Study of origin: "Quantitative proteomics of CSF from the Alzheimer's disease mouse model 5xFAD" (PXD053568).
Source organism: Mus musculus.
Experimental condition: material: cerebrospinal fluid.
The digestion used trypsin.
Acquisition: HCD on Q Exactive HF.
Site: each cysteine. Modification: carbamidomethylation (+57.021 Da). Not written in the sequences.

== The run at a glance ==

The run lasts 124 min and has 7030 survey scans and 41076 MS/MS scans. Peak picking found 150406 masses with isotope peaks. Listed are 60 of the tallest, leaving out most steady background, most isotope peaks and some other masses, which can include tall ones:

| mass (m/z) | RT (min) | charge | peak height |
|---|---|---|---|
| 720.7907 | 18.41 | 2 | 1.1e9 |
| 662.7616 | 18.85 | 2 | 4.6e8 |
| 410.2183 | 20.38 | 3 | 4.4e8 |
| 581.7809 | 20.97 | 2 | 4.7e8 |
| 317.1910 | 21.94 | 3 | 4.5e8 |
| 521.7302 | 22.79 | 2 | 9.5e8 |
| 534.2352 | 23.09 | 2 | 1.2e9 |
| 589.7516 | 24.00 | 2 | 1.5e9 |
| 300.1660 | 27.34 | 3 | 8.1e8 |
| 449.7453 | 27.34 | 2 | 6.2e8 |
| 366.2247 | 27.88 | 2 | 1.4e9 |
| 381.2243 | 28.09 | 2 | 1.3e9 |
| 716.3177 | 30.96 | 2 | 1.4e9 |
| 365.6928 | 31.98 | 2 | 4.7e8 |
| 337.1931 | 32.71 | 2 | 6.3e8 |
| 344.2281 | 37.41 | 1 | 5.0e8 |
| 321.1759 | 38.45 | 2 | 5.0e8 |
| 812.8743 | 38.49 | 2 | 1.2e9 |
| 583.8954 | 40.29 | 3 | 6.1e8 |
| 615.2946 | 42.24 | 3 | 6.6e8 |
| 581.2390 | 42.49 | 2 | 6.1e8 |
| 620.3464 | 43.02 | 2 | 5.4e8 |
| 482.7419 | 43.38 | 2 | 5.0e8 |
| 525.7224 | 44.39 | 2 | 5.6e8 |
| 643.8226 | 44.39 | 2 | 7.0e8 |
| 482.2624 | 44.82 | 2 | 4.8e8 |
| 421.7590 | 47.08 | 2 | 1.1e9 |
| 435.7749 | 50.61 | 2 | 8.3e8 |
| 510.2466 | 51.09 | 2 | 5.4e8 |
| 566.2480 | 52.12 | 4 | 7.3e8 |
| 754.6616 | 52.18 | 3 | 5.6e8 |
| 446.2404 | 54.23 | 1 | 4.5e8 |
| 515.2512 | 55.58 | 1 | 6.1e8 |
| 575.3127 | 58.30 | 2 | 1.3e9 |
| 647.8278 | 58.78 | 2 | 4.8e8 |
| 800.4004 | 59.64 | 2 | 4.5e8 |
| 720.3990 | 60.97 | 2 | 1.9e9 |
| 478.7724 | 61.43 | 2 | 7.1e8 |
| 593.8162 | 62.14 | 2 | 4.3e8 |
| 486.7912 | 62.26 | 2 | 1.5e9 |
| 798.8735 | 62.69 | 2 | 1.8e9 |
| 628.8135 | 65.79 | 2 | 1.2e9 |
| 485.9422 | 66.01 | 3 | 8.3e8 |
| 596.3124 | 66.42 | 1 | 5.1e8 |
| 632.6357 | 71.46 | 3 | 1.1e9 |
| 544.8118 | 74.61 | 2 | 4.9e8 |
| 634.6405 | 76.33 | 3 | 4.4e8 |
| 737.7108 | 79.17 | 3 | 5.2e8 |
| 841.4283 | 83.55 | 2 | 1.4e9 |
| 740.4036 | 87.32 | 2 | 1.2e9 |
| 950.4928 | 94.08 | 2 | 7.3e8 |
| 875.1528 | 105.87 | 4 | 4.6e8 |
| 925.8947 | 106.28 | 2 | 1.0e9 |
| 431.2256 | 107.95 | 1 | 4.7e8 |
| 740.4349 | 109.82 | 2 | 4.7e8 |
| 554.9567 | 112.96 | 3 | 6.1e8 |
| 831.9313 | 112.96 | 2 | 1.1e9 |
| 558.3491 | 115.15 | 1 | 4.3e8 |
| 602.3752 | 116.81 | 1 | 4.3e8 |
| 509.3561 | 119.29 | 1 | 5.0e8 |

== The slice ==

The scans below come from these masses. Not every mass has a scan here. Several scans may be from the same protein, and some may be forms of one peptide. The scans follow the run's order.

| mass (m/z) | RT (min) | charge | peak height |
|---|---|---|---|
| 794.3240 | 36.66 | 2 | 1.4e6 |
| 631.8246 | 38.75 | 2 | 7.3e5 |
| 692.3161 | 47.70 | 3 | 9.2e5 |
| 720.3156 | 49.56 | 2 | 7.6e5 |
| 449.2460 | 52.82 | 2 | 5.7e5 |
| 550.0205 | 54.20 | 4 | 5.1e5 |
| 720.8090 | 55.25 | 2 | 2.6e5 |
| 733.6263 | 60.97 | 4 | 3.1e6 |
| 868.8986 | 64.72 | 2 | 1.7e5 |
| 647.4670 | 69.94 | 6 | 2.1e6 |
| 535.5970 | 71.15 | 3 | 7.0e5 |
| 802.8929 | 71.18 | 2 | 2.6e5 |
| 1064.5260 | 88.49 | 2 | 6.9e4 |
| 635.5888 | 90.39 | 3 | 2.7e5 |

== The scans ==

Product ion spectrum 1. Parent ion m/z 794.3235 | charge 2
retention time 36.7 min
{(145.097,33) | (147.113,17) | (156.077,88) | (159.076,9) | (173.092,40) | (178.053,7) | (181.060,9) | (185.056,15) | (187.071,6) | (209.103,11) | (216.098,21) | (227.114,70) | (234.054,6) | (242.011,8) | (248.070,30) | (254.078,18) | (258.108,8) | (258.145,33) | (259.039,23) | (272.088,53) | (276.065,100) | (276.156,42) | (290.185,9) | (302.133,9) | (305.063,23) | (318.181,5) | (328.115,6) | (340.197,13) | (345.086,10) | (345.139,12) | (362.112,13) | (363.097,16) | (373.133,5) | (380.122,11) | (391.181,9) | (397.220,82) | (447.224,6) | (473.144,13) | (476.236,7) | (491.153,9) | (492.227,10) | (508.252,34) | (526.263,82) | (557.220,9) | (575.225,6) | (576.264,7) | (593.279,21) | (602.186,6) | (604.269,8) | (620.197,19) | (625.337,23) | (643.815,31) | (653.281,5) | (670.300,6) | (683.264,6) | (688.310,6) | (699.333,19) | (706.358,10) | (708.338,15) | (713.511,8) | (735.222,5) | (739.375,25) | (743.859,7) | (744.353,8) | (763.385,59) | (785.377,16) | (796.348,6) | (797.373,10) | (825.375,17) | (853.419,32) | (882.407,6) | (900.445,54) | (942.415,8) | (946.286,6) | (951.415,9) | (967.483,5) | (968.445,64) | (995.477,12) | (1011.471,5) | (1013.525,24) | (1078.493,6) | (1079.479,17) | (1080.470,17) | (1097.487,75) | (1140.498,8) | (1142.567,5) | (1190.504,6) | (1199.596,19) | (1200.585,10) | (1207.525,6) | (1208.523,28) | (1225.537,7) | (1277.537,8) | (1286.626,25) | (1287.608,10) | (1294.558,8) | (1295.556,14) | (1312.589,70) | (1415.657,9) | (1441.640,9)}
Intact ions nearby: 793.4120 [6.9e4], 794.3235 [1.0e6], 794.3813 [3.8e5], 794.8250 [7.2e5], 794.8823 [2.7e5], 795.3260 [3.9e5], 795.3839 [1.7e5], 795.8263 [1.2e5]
Peak annotations:
- 156.077: y1 +H
- 227.114: y2 +A
- 340.197: y3 +L
- 397.220: y4 +G
- 526.263: y5 +E
- 625.337: y6 +V
- 739.375: y7 +N
- 853.419: y8 +N
- 968.445: y9 +D
- 1097.487: y10 +E
- 1225.537: y11 +Q
- 1312.589: y12 +S
- 276.065: b2 +DC
- 363.097: b3 +S
- 491.153: b4 +Q
- 620.197: b5 +E
- 735.222: b6 +D
- 209.103: y2-H2O
- 508.252: y5-H2O
- 951.415: y9-NH3
- 1079.479: y10-H2O
- 1080.470: y10-NH3
- 1207.525: y11-H2O
- 1208.523: y11-NH3
- 604.269: y11-H2O^2+
- 1294.558: y12-H2O
- 1295.556: y12-NH3
- 345.086: b3-H2O
- 473.144: b4-H2O
- 602.186: b5-H2O
- 946.286: b8-NH3
- 248.070: a2
- 159.076: internal EG-CO
- 187.071: internal EG
- 216.098: internal SQ
- 258.108: internal QE
- 345.139: internal SQE
- 373.133: internal QED
Best candidate: DCSQEDNNVEGLAH (0.99)

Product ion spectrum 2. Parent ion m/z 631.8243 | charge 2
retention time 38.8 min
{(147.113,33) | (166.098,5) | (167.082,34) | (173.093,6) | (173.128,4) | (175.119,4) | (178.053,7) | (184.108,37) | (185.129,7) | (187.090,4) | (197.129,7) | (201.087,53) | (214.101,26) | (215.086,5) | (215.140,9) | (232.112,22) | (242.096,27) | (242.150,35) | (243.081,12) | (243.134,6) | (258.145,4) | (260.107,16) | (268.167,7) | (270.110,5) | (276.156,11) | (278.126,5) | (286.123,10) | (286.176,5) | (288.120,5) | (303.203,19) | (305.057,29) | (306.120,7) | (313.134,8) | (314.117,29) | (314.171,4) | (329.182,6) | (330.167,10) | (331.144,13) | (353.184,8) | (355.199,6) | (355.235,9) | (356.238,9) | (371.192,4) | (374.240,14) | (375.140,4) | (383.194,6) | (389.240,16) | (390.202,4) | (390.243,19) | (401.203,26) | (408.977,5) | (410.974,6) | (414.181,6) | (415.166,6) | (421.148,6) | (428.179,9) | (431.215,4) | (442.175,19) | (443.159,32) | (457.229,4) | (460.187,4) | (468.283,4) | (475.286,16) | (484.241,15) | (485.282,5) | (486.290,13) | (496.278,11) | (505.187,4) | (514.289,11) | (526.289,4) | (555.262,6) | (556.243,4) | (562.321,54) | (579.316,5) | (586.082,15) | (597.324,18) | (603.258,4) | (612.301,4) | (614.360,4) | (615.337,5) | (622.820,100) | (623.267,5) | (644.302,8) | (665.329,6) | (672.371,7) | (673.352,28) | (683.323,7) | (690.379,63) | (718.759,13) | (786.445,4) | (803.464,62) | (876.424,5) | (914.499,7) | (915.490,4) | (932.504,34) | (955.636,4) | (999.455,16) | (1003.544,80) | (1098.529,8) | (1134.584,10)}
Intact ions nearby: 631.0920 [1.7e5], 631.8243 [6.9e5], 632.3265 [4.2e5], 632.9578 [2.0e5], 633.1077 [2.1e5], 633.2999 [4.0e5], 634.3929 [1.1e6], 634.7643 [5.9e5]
Peak annotations:
- 147.113: y1 +K
- 303.203: y3 +GV
- 374.240: y4 +A
- 475.286: y5 +T
- 562.321: y6 +S
- 690.379: y7 +Q
- 803.464: y8 +I
- 932.504: y9 +E
- 1003.544: y10 +A
- 1134.584: y11 +M
- 260.107: b2 +QM
- 331.144: b3 +A
- 460.187: b4 +E
- 286.176: y3-NH3
- 672.371: y7-H2O
- 673.352: y7-NH3
- 914.499: y9-H2O
- 242.096: b2-H2O
- 243.081: b2-NH3
- 313.134: b3-H2O
- 314.117: b3-NH3
- 442.175: b4-H2O
- 443.159: b4-NH3
- 555.262: b5-H2O
- 556.243: b5-NH3
- 683.323: b6-H2O
- 999.455: b10-H2O
- 1098.529: b11-H2O
- 232.112: a2
- 622.820: precursor-H2O^2+
- 173.093: internal TA
- 201.087: internal AE
- 215.140: internal EI-CO
- 242.150: internal IQ
- 243.134: internal EI
- 314.171: internal AEI
- 329.182: internal IQS
- 353.184: internal EIQ-H2O
- 371.192: internal EIQ
Best candidate: QMAEIQSTAGVK (0.99)

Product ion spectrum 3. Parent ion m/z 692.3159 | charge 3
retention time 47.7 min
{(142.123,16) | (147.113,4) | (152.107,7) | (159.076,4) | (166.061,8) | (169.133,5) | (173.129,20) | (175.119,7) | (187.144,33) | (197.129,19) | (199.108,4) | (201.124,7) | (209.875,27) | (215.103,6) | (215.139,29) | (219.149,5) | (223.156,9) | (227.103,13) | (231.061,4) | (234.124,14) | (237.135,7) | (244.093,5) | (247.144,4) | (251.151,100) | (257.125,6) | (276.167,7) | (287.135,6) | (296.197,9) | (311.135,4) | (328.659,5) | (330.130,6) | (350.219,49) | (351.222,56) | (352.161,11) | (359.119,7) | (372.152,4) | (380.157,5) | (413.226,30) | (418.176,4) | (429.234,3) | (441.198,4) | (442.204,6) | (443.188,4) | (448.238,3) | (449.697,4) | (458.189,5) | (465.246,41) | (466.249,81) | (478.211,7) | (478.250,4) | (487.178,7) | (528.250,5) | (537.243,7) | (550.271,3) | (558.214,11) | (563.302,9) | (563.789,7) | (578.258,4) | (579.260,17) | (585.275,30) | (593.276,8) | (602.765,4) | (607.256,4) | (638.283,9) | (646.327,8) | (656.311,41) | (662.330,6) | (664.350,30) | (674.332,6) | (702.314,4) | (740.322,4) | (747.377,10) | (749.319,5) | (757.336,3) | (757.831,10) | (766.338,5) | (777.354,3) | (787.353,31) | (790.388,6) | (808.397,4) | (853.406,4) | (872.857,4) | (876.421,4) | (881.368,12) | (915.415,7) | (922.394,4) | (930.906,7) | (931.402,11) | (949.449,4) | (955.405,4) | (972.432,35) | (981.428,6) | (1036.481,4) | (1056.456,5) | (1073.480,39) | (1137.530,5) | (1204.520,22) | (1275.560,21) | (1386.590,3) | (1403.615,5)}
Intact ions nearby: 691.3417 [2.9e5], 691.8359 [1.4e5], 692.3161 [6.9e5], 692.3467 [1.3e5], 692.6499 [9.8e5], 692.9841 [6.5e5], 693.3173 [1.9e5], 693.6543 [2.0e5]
Peak annotations:
- 175.119: y1 +R
- 276.167: y2 +T
- 413.226: y3 +H
- 528.250: y4 +D
- 585.275: y5 +G
- 656.311: y6 +A
- 328.659: y6^2+
- 787.353: y7 +M
- 915.415: y8 +Q
- 972.432: y9 +G
- 1073.480: y10 +T
- 537.243: y10^2+
- 1204.520: y11 +M
- 602.765: y11^2+
- 1275.560: y12 +A
- 638.283: y12^2+
- 1403.615: y13 +Q
- 702.314: y13^2+
- 766.338: y14^2+ +Q
- 881.368: y16^2+ +DD
- 930.906: y17^2+ +V
- 981.428: y18^2+ +T
- 215.139: b2 +LT
- 429.234: b4 +VD
- 449.697: y8-NH3^2+
- 955.405: y9-NH3
- 478.211: y9-NH3^2+
- 1056.456: y10-NH3
- 1386.590: y13-NH3
- 757.336: y14-H2O^2+
- 757.831: y14-NH3^2+
- 872.857: y16-NH3^2+
- 922.394: y17-NH3^2+
- 197.129: b2-H2O
- 296.197: b3-H2O
- 853.406: b8-H2O
- 187.144: a2
- 244.093: internal AGD
- 287.135: internal TGQ
- 330.130: internal VDD
- 359.119: internal DDQ
- 372.152: internal DQQ
- 418.176: internal MTGQ
- 443.188: internal DQQA
- 458.189: internal VDDQ
- 487.178: internal DDQQ
- 931.402: y17^2+ isotope
Best candidate: LTVDDQQAMTGQMAGDHTR (0.99)

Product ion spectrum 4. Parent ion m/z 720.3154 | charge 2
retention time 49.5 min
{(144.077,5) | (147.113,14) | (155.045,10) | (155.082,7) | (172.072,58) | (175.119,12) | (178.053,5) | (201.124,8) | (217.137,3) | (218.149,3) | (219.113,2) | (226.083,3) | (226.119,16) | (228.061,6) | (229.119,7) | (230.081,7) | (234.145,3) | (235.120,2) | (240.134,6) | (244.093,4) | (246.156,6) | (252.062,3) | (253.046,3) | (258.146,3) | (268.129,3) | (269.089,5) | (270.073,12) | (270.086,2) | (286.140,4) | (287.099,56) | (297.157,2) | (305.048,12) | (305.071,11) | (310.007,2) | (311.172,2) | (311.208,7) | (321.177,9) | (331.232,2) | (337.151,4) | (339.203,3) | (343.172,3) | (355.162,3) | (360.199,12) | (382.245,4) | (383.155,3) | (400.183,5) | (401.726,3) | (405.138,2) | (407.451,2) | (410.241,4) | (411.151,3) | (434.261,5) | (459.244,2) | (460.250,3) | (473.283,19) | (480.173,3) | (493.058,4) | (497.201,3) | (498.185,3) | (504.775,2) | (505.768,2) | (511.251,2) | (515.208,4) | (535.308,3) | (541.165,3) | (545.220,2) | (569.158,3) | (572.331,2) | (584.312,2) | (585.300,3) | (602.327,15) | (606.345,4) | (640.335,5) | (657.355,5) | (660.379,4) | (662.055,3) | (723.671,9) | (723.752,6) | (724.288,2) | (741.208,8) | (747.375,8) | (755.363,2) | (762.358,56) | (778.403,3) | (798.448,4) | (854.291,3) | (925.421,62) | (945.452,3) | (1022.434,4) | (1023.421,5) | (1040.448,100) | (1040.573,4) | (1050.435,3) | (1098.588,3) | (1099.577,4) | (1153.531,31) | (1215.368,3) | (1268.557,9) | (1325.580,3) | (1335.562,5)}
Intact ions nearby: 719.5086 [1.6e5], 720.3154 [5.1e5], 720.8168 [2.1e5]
Peak annotations:
- 175.119: y1 +R
- 246.156: y2 +A
- 360.199: y3 +N
- 473.283: y4 +L
- 602.327: y5 +E
- 762.358: y6 +C
- 925.421: y7 +Y
- 1040.448: y8 +D
- 1153.531: y9 +I
- 1268.557: y10 +D
- 1325.580: y11 +G
- 172.072: b2 +NG
- 287.099: b3 +D
- 400.183: b4 +I
- 515.208: b5 +D
- 343.172: y3-NH3
- 584.312: y5-H2O
- 585.300: y5-NH3
- 1022.434: y8-H2O
- 1023.421: y8-NH3
- 155.045: b2-NH3
- 269.089: b3-H2O
- 270.073: b3-NH3
- 383.155: b4-NH3
- 497.201: b5-H2O
- 498.185: b5-NH3
- 144.077: a2
- 201.124: internal DI-CO
- 229.119: internal DI
- 286.140: internal GDI
Best candidate: NGDIDYCELNAR (0.99)

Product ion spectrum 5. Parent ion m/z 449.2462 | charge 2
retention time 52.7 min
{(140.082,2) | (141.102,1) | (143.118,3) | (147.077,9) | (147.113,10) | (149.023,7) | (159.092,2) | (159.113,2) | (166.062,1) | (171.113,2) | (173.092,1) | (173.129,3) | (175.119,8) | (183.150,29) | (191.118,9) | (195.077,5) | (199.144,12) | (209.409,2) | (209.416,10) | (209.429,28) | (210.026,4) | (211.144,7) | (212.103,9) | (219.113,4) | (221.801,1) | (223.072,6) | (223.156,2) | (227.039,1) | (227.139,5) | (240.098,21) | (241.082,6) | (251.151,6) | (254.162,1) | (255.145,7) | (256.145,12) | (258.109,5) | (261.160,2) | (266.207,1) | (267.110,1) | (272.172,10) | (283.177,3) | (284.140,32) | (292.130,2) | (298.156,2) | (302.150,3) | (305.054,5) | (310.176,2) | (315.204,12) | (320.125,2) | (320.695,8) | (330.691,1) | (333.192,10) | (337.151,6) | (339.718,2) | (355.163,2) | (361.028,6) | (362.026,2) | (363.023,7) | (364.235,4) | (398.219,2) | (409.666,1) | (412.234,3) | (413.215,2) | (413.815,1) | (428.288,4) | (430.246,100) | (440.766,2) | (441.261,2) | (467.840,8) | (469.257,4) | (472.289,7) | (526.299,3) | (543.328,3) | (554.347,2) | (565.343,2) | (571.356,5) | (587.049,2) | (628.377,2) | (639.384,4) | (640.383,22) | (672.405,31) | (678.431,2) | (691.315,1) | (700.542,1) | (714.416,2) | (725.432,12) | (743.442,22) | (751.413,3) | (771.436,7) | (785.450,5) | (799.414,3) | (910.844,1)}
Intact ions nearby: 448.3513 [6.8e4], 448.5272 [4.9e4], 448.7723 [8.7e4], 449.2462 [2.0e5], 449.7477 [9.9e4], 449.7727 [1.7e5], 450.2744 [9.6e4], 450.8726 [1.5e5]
Peak annotations:
- 147.113: y1 +K
- 333.192: y2 +W
- 430.246: y3 +P
- 543.328: y4 +I
- 640.383: y5 +P
- 320.695: y5^2+
- 258.109: b2 +EQ
- 355.163: b3 +P
- 412.234: y3-H2O
- 413.215: y3-NH3
- 526.299: y4-NH3
- 751.413: y6-NH3
- 240.098: b2-H2O
- 241.082: b2-NH3
- 337.151: b3-H2O
- 159.092: imm(W)
Best candidate: EQPIPWK (0.98)

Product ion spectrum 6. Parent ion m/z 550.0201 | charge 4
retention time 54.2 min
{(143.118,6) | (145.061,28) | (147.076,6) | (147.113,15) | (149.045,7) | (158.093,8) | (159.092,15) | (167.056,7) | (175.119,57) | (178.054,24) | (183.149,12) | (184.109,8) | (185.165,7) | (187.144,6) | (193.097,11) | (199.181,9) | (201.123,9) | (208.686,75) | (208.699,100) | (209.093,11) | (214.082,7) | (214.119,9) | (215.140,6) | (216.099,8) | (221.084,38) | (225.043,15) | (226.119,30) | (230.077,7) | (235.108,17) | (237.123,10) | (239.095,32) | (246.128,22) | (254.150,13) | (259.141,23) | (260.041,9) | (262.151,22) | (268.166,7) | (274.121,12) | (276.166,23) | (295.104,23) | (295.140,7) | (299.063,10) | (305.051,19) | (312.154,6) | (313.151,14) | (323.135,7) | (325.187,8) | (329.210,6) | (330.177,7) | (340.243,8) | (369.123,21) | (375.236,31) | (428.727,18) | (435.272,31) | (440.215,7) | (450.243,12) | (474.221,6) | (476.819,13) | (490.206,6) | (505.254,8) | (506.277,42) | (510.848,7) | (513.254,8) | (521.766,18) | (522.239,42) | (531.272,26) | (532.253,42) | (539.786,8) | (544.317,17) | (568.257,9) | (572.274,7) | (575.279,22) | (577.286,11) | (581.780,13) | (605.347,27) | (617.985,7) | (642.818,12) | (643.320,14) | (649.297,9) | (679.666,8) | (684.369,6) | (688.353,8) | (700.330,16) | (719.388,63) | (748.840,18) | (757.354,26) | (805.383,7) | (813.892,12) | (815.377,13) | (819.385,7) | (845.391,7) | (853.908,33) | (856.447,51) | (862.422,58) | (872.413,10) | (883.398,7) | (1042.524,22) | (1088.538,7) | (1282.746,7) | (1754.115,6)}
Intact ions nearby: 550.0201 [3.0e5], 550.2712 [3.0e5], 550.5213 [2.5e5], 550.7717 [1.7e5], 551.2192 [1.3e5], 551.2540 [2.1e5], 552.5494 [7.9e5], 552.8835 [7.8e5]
Peak annotations:
- 175.119: y1 +R
- 262.151: y2 +S
- 375.236: y3 +I
- 506.277: y4 +M
- 605.347: y5 +V
- 719.388: y6 +N
- 856.447: y7 +H
- 428.727: y7^2+
- 1042.524: y8 +W
- 521.766: y8^2+
- 642.818: y10^2+ +NQ
- 700.330: y11^2+ +D
- 757.354: y12^2+ +N
- 813.892: y13^2+ +L
- 862.422: y14^2+ +P
- 575.279: y14^3+
- 617.985: y15^3+ +K
- 145.061: b2 +GS
- 684.369: b7
- 158.093: y1-NH3
- 513.254: y8-NH3^2+
- 577.286: y9-NH3^2+
- 748.840: y12-NH3^2+
- 805.383: y13-NH3^2+
- 853.908: y14-NH3^2+
- 214.082: b3-H2O
- 325.187: internal PLN
- 330.177: internal SNK
- 440.215: internal PLND
- 159.092: imm(W)
- 643.320: y10^2+ isotope
Best candidate: GSSNKPLNDNQWHNVMISR (0.99)

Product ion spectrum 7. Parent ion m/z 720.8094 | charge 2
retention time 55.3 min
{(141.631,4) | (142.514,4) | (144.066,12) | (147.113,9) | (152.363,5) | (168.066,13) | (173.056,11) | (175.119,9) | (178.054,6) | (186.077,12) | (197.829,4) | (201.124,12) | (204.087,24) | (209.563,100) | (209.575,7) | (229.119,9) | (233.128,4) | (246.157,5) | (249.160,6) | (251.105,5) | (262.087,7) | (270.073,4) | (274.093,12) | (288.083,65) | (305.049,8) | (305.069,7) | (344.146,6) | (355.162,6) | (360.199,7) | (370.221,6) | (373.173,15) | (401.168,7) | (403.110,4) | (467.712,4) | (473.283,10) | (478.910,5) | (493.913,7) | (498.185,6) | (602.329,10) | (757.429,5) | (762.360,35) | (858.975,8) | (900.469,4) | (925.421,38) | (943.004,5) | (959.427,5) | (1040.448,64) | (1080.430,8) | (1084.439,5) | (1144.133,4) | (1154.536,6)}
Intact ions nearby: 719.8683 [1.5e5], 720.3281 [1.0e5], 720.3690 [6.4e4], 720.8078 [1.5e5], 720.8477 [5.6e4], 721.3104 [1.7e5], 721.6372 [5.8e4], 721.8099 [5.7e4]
Relative to scan 4, this peptide measures about 0.99 Da heavier. Recurring here: that scan's y1, y2, y3, y4, y5, y6, y7 and y8. Moved by the same mass: scan 4's b2 to 173.056, b3 to 288.083, b4 to 401.168.
Peak annotations:
- 175.119: y1 +R
- 246.157: y2 +A
- 360.199: y3 +N
- 473.283: y4 +L
- 602.329: y5 +E
- 762.360: y6 +C
- 925.421: y7 +Y
- 1040.448: y8 +D
- 173.056: b2 +N[Deamidated]G
- 288.083: b3 +D
- 401.168: b4 +I
- 373.173: y6-NH3^2+
- 270.073: b3-H2O
- 498.185: b5-H2O
- 201.124: internal DI-CO
- 229.119: internal DI
- 344.146: internal DID
Best candidate: N[Deamidated]GDIDYCELNAR (0.98)

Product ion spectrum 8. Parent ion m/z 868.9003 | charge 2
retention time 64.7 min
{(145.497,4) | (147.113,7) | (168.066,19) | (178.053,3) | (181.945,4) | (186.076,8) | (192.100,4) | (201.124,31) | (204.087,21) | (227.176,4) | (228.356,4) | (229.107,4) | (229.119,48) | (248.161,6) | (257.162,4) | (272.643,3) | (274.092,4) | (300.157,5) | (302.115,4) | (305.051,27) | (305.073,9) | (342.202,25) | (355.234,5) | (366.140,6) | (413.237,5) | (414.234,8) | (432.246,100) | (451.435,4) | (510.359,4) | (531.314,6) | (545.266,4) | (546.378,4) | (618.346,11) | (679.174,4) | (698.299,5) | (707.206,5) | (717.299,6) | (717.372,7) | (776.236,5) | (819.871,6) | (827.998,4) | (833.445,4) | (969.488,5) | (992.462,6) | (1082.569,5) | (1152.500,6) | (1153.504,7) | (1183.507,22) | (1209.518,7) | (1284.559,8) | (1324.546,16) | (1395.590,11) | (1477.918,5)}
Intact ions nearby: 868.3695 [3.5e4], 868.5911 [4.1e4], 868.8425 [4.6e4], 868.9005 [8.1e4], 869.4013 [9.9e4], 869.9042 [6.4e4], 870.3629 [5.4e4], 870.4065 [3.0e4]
Peak annotations:
- 147.113: y1 +K
- 248.161: y2 +T
- 432.246: y4 +PS
- 531.314: y5 +V
- 618.346: y6 +S
- 992.462: y9 +CDV
- 1152.500: y10 +C
- 1209.518: y11 +G
- 1324.546: y12 +N[Deamidated]
- 1395.590: y13 +A
- 698.299: y13^2+
- 229.119: b2 +DL
- 342.202: b3 +L
- 413.237: b4 +A
- 414.234: y4-H2O
- 201.124: a2
- 227.176: internal LL
- 300.157: internal LAN[Deamidated]
- 1153.504: y10 isotope
Best candidate: DLLAN[Deamidated]GCCDVSVPSTK (0.90)

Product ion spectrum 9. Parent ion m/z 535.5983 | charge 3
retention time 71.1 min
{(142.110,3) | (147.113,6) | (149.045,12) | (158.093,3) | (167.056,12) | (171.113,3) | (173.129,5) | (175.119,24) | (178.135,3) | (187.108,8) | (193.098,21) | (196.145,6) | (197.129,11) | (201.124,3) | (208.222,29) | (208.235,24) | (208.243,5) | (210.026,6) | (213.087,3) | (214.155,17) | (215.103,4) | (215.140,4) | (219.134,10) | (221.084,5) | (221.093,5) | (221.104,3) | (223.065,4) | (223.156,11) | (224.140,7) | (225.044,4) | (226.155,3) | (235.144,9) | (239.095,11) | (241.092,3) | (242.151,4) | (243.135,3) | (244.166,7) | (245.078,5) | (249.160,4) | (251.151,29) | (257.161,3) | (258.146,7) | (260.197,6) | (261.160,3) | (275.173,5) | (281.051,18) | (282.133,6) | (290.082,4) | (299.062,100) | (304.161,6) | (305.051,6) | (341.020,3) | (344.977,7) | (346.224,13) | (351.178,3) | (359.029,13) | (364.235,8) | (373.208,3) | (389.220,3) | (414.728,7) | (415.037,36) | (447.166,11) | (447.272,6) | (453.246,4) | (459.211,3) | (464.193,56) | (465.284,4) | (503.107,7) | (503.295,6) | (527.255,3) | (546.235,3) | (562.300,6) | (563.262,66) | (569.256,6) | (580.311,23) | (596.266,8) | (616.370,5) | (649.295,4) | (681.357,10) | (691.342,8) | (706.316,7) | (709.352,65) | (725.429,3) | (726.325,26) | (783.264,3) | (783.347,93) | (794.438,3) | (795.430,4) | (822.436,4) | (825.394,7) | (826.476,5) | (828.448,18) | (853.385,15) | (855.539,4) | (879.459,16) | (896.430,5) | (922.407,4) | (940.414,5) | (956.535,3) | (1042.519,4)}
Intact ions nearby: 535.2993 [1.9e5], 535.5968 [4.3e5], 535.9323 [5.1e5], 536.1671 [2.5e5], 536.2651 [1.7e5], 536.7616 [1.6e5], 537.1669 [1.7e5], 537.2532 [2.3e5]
Peak annotations:
- 175.119: y1 +R
- 304.161: y2 +E
- 464.193: y3 +C
- 563.262: y4 +V
- 282.133: y4^2+
- 726.325: y5 +Y
- 783.347: y6 +G
- 896.430: y7 +L
- 251.151: b2 +HL
- 364.235: b3 +L
- 465.284: b4 +T
- 580.311: b5 +D
- 709.352: b6 +E
- 822.436: b7 +L
- 879.459: b8 +G
- 1042.519: b9 +Y
- 158.093: y1-NH3
- 447.166: y3-NH3
- 546.235: y4-NH3
- 346.224: b3-H2O
- 447.272: b4-H2O
- 224.140: b4-H2O^2+
- 562.300: b5-H2O
- 691.342: b6-H2O
- 223.156: a2
- 681.357: a6
- 794.438: a7
- 171.113: internal LG
- 193.098: internal GY-CO
- 197.129: internal LT-H2O
- 215.140: internal LT
- 221.093: internal GY
- 243.135: internal EL
- 245.078: internal DE
- 290.082: internal CE
- 459.211: internal LTDE
Best candidate: HLLTDELGYVCER (0.99)

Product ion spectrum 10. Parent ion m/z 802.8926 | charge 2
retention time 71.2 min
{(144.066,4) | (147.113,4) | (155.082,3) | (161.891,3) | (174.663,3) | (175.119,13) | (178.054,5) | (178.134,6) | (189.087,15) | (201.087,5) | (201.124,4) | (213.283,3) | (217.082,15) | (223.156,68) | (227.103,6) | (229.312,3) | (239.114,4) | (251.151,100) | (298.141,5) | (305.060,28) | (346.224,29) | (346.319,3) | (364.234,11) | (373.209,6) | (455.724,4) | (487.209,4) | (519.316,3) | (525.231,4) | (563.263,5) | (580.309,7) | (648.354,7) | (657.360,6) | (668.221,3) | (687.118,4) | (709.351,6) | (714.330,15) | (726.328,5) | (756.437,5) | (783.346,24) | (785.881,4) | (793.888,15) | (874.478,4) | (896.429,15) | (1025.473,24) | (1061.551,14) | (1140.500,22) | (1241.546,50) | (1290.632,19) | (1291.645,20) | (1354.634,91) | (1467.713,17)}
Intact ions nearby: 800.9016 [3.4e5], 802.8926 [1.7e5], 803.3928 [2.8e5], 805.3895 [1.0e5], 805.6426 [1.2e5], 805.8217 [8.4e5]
Same neutral mass as scan 9, in a different charge state and at about the same time. The peaks in common include that scan's b3, b5, b6, y1, y4, y5, y6 and y7.
Peak annotations:
- 175.119: y1 +R
- 563.263: y4 +VCE
- 726.328: y5 +Y
- 783.346: y6 +G
- 896.429: y7 +L
- 1025.473: y8 +E
- 1140.500: y9 +D
- 1241.546: y10 +T
- 1354.634: y11 +L
- 1467.713: y12 +L
- 251.151: b2 +HL
- 364.234: b3 +L
- 580.309: b5 +TD
- 709.351: b6 +E
- 346.224: b3-H2O
- 223.156: a2
- 793.888: precursor-H2O^2+
- 189.087: internal TD-CO
- 217.082: internal TD
Best candidate: HLLTDELGYVCER (0.99)

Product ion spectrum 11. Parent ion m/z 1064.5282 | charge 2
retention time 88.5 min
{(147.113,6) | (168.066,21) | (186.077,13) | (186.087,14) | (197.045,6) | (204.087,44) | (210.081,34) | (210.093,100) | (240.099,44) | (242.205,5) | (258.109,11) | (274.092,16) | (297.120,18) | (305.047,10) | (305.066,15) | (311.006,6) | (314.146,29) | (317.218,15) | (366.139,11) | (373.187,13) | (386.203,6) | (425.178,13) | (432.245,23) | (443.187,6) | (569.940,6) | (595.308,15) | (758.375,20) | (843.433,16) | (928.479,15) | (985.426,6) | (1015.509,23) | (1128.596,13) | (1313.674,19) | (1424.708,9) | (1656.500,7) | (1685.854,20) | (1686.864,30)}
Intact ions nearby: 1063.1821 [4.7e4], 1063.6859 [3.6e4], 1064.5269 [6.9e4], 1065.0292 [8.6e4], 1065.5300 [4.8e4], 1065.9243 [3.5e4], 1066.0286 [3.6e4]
Peak annotations:
- 147.113: y1 +K
- 317.218: y3 +GL
- 432.245: y4 +N[Deamidated]
- 595.308: y5 +Y
- 758.375: y6 +Y
- 928.479: y8 +GL
- 1015.509: y9 +S
- 1128.596: y10 +L
- 1313.674: y12 +GQ
- 1685.854: y15 +PFQ
- 843.433: y15^2+
- 258.109: b2 +EQ
- 443.187: b4 +GQ
- 1424.708: y13-NH3
- 240.099: b2-H2O
- 297.120: b3-H2O
- 425.178: b4-H2O
- 186.087: internal QG
- 314.146: internal QGQ
- 373.187: internal QPF
- 386.203: internal GQLS
- 1686.864: y15 isotope
Best candidate: EQGQPFQGQLSGLYYN[Deamidated]GLK (0.99)

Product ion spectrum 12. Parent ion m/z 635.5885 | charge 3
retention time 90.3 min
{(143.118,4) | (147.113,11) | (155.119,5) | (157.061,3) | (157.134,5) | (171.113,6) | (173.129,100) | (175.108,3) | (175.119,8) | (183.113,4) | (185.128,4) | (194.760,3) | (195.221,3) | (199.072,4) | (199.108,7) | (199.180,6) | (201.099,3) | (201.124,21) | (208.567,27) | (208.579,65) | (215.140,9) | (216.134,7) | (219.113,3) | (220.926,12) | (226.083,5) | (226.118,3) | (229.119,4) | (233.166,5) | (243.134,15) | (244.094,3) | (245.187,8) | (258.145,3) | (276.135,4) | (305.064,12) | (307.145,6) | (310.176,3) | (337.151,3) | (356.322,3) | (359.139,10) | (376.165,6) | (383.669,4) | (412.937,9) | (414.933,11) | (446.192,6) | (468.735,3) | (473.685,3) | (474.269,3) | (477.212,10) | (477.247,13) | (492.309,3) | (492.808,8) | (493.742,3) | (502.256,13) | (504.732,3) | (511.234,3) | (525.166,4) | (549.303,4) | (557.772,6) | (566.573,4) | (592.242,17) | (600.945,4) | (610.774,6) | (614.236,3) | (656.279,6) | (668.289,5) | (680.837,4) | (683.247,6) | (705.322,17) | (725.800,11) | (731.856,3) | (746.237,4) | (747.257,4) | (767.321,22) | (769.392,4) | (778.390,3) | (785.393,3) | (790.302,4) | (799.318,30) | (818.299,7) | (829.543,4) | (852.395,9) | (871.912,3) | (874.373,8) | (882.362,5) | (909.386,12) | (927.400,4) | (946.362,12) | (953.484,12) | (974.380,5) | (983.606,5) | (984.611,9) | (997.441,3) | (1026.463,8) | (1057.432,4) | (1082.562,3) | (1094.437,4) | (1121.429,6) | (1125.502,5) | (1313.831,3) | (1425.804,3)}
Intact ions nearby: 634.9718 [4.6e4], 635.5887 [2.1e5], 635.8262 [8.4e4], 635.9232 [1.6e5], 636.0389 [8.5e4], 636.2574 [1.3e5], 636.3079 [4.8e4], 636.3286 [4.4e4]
Peak annotations: nothing assigned
Best candidate: not identified

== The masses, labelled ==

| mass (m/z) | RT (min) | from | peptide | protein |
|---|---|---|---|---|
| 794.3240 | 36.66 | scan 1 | DCSQEDNNVEGLAH | Nrxn1 |
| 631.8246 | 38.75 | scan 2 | QMAEIQSTAGVK | Nrxn1 |
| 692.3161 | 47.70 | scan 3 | LTVDDQQAMTGQMAGDHTR | Nrxn1 |
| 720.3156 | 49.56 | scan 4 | NGDIDYCELNAR | Nrxn1 |
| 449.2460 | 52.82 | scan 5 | EQPIPWK | Spring1 |
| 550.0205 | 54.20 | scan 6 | GSSNKPLNDNQWHNVMISR | Nrxn1 |
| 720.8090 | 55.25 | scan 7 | N[Deamidated]GDIDYCELNAR | Nrxn1 |
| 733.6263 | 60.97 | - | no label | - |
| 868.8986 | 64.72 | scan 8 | DLLAN[Deamidated]GCCDVSVPSTK | Spring1 |
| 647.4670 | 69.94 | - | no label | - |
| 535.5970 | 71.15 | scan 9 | HLLTDELGYVCER | Spring1 |
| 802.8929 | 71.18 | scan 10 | HLLTDELGYVCER | Spring1 |
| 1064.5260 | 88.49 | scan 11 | EQGQPFQGQLSGLYYN[Deamidated]GLK | Nrxn1 |
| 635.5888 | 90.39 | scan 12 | no label | - |

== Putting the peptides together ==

- Scans 1, 2, 3, 4, 6, 7 and 11: 6 peptides of Neurexin-1 (Nrxn1, Q9CS84). These scans cover residues 254-267, 665-676, 830-848, 892-903, 984-1002 and 1295-1313 of its 1514 residues.
- Scans 5, 8, 9 and 10: 3 peptides of SREBP regulating gene protein (Spring1, Q8BTG6). These scans cover residues 54-60, 83-95 and 97-112 of its 205 residues.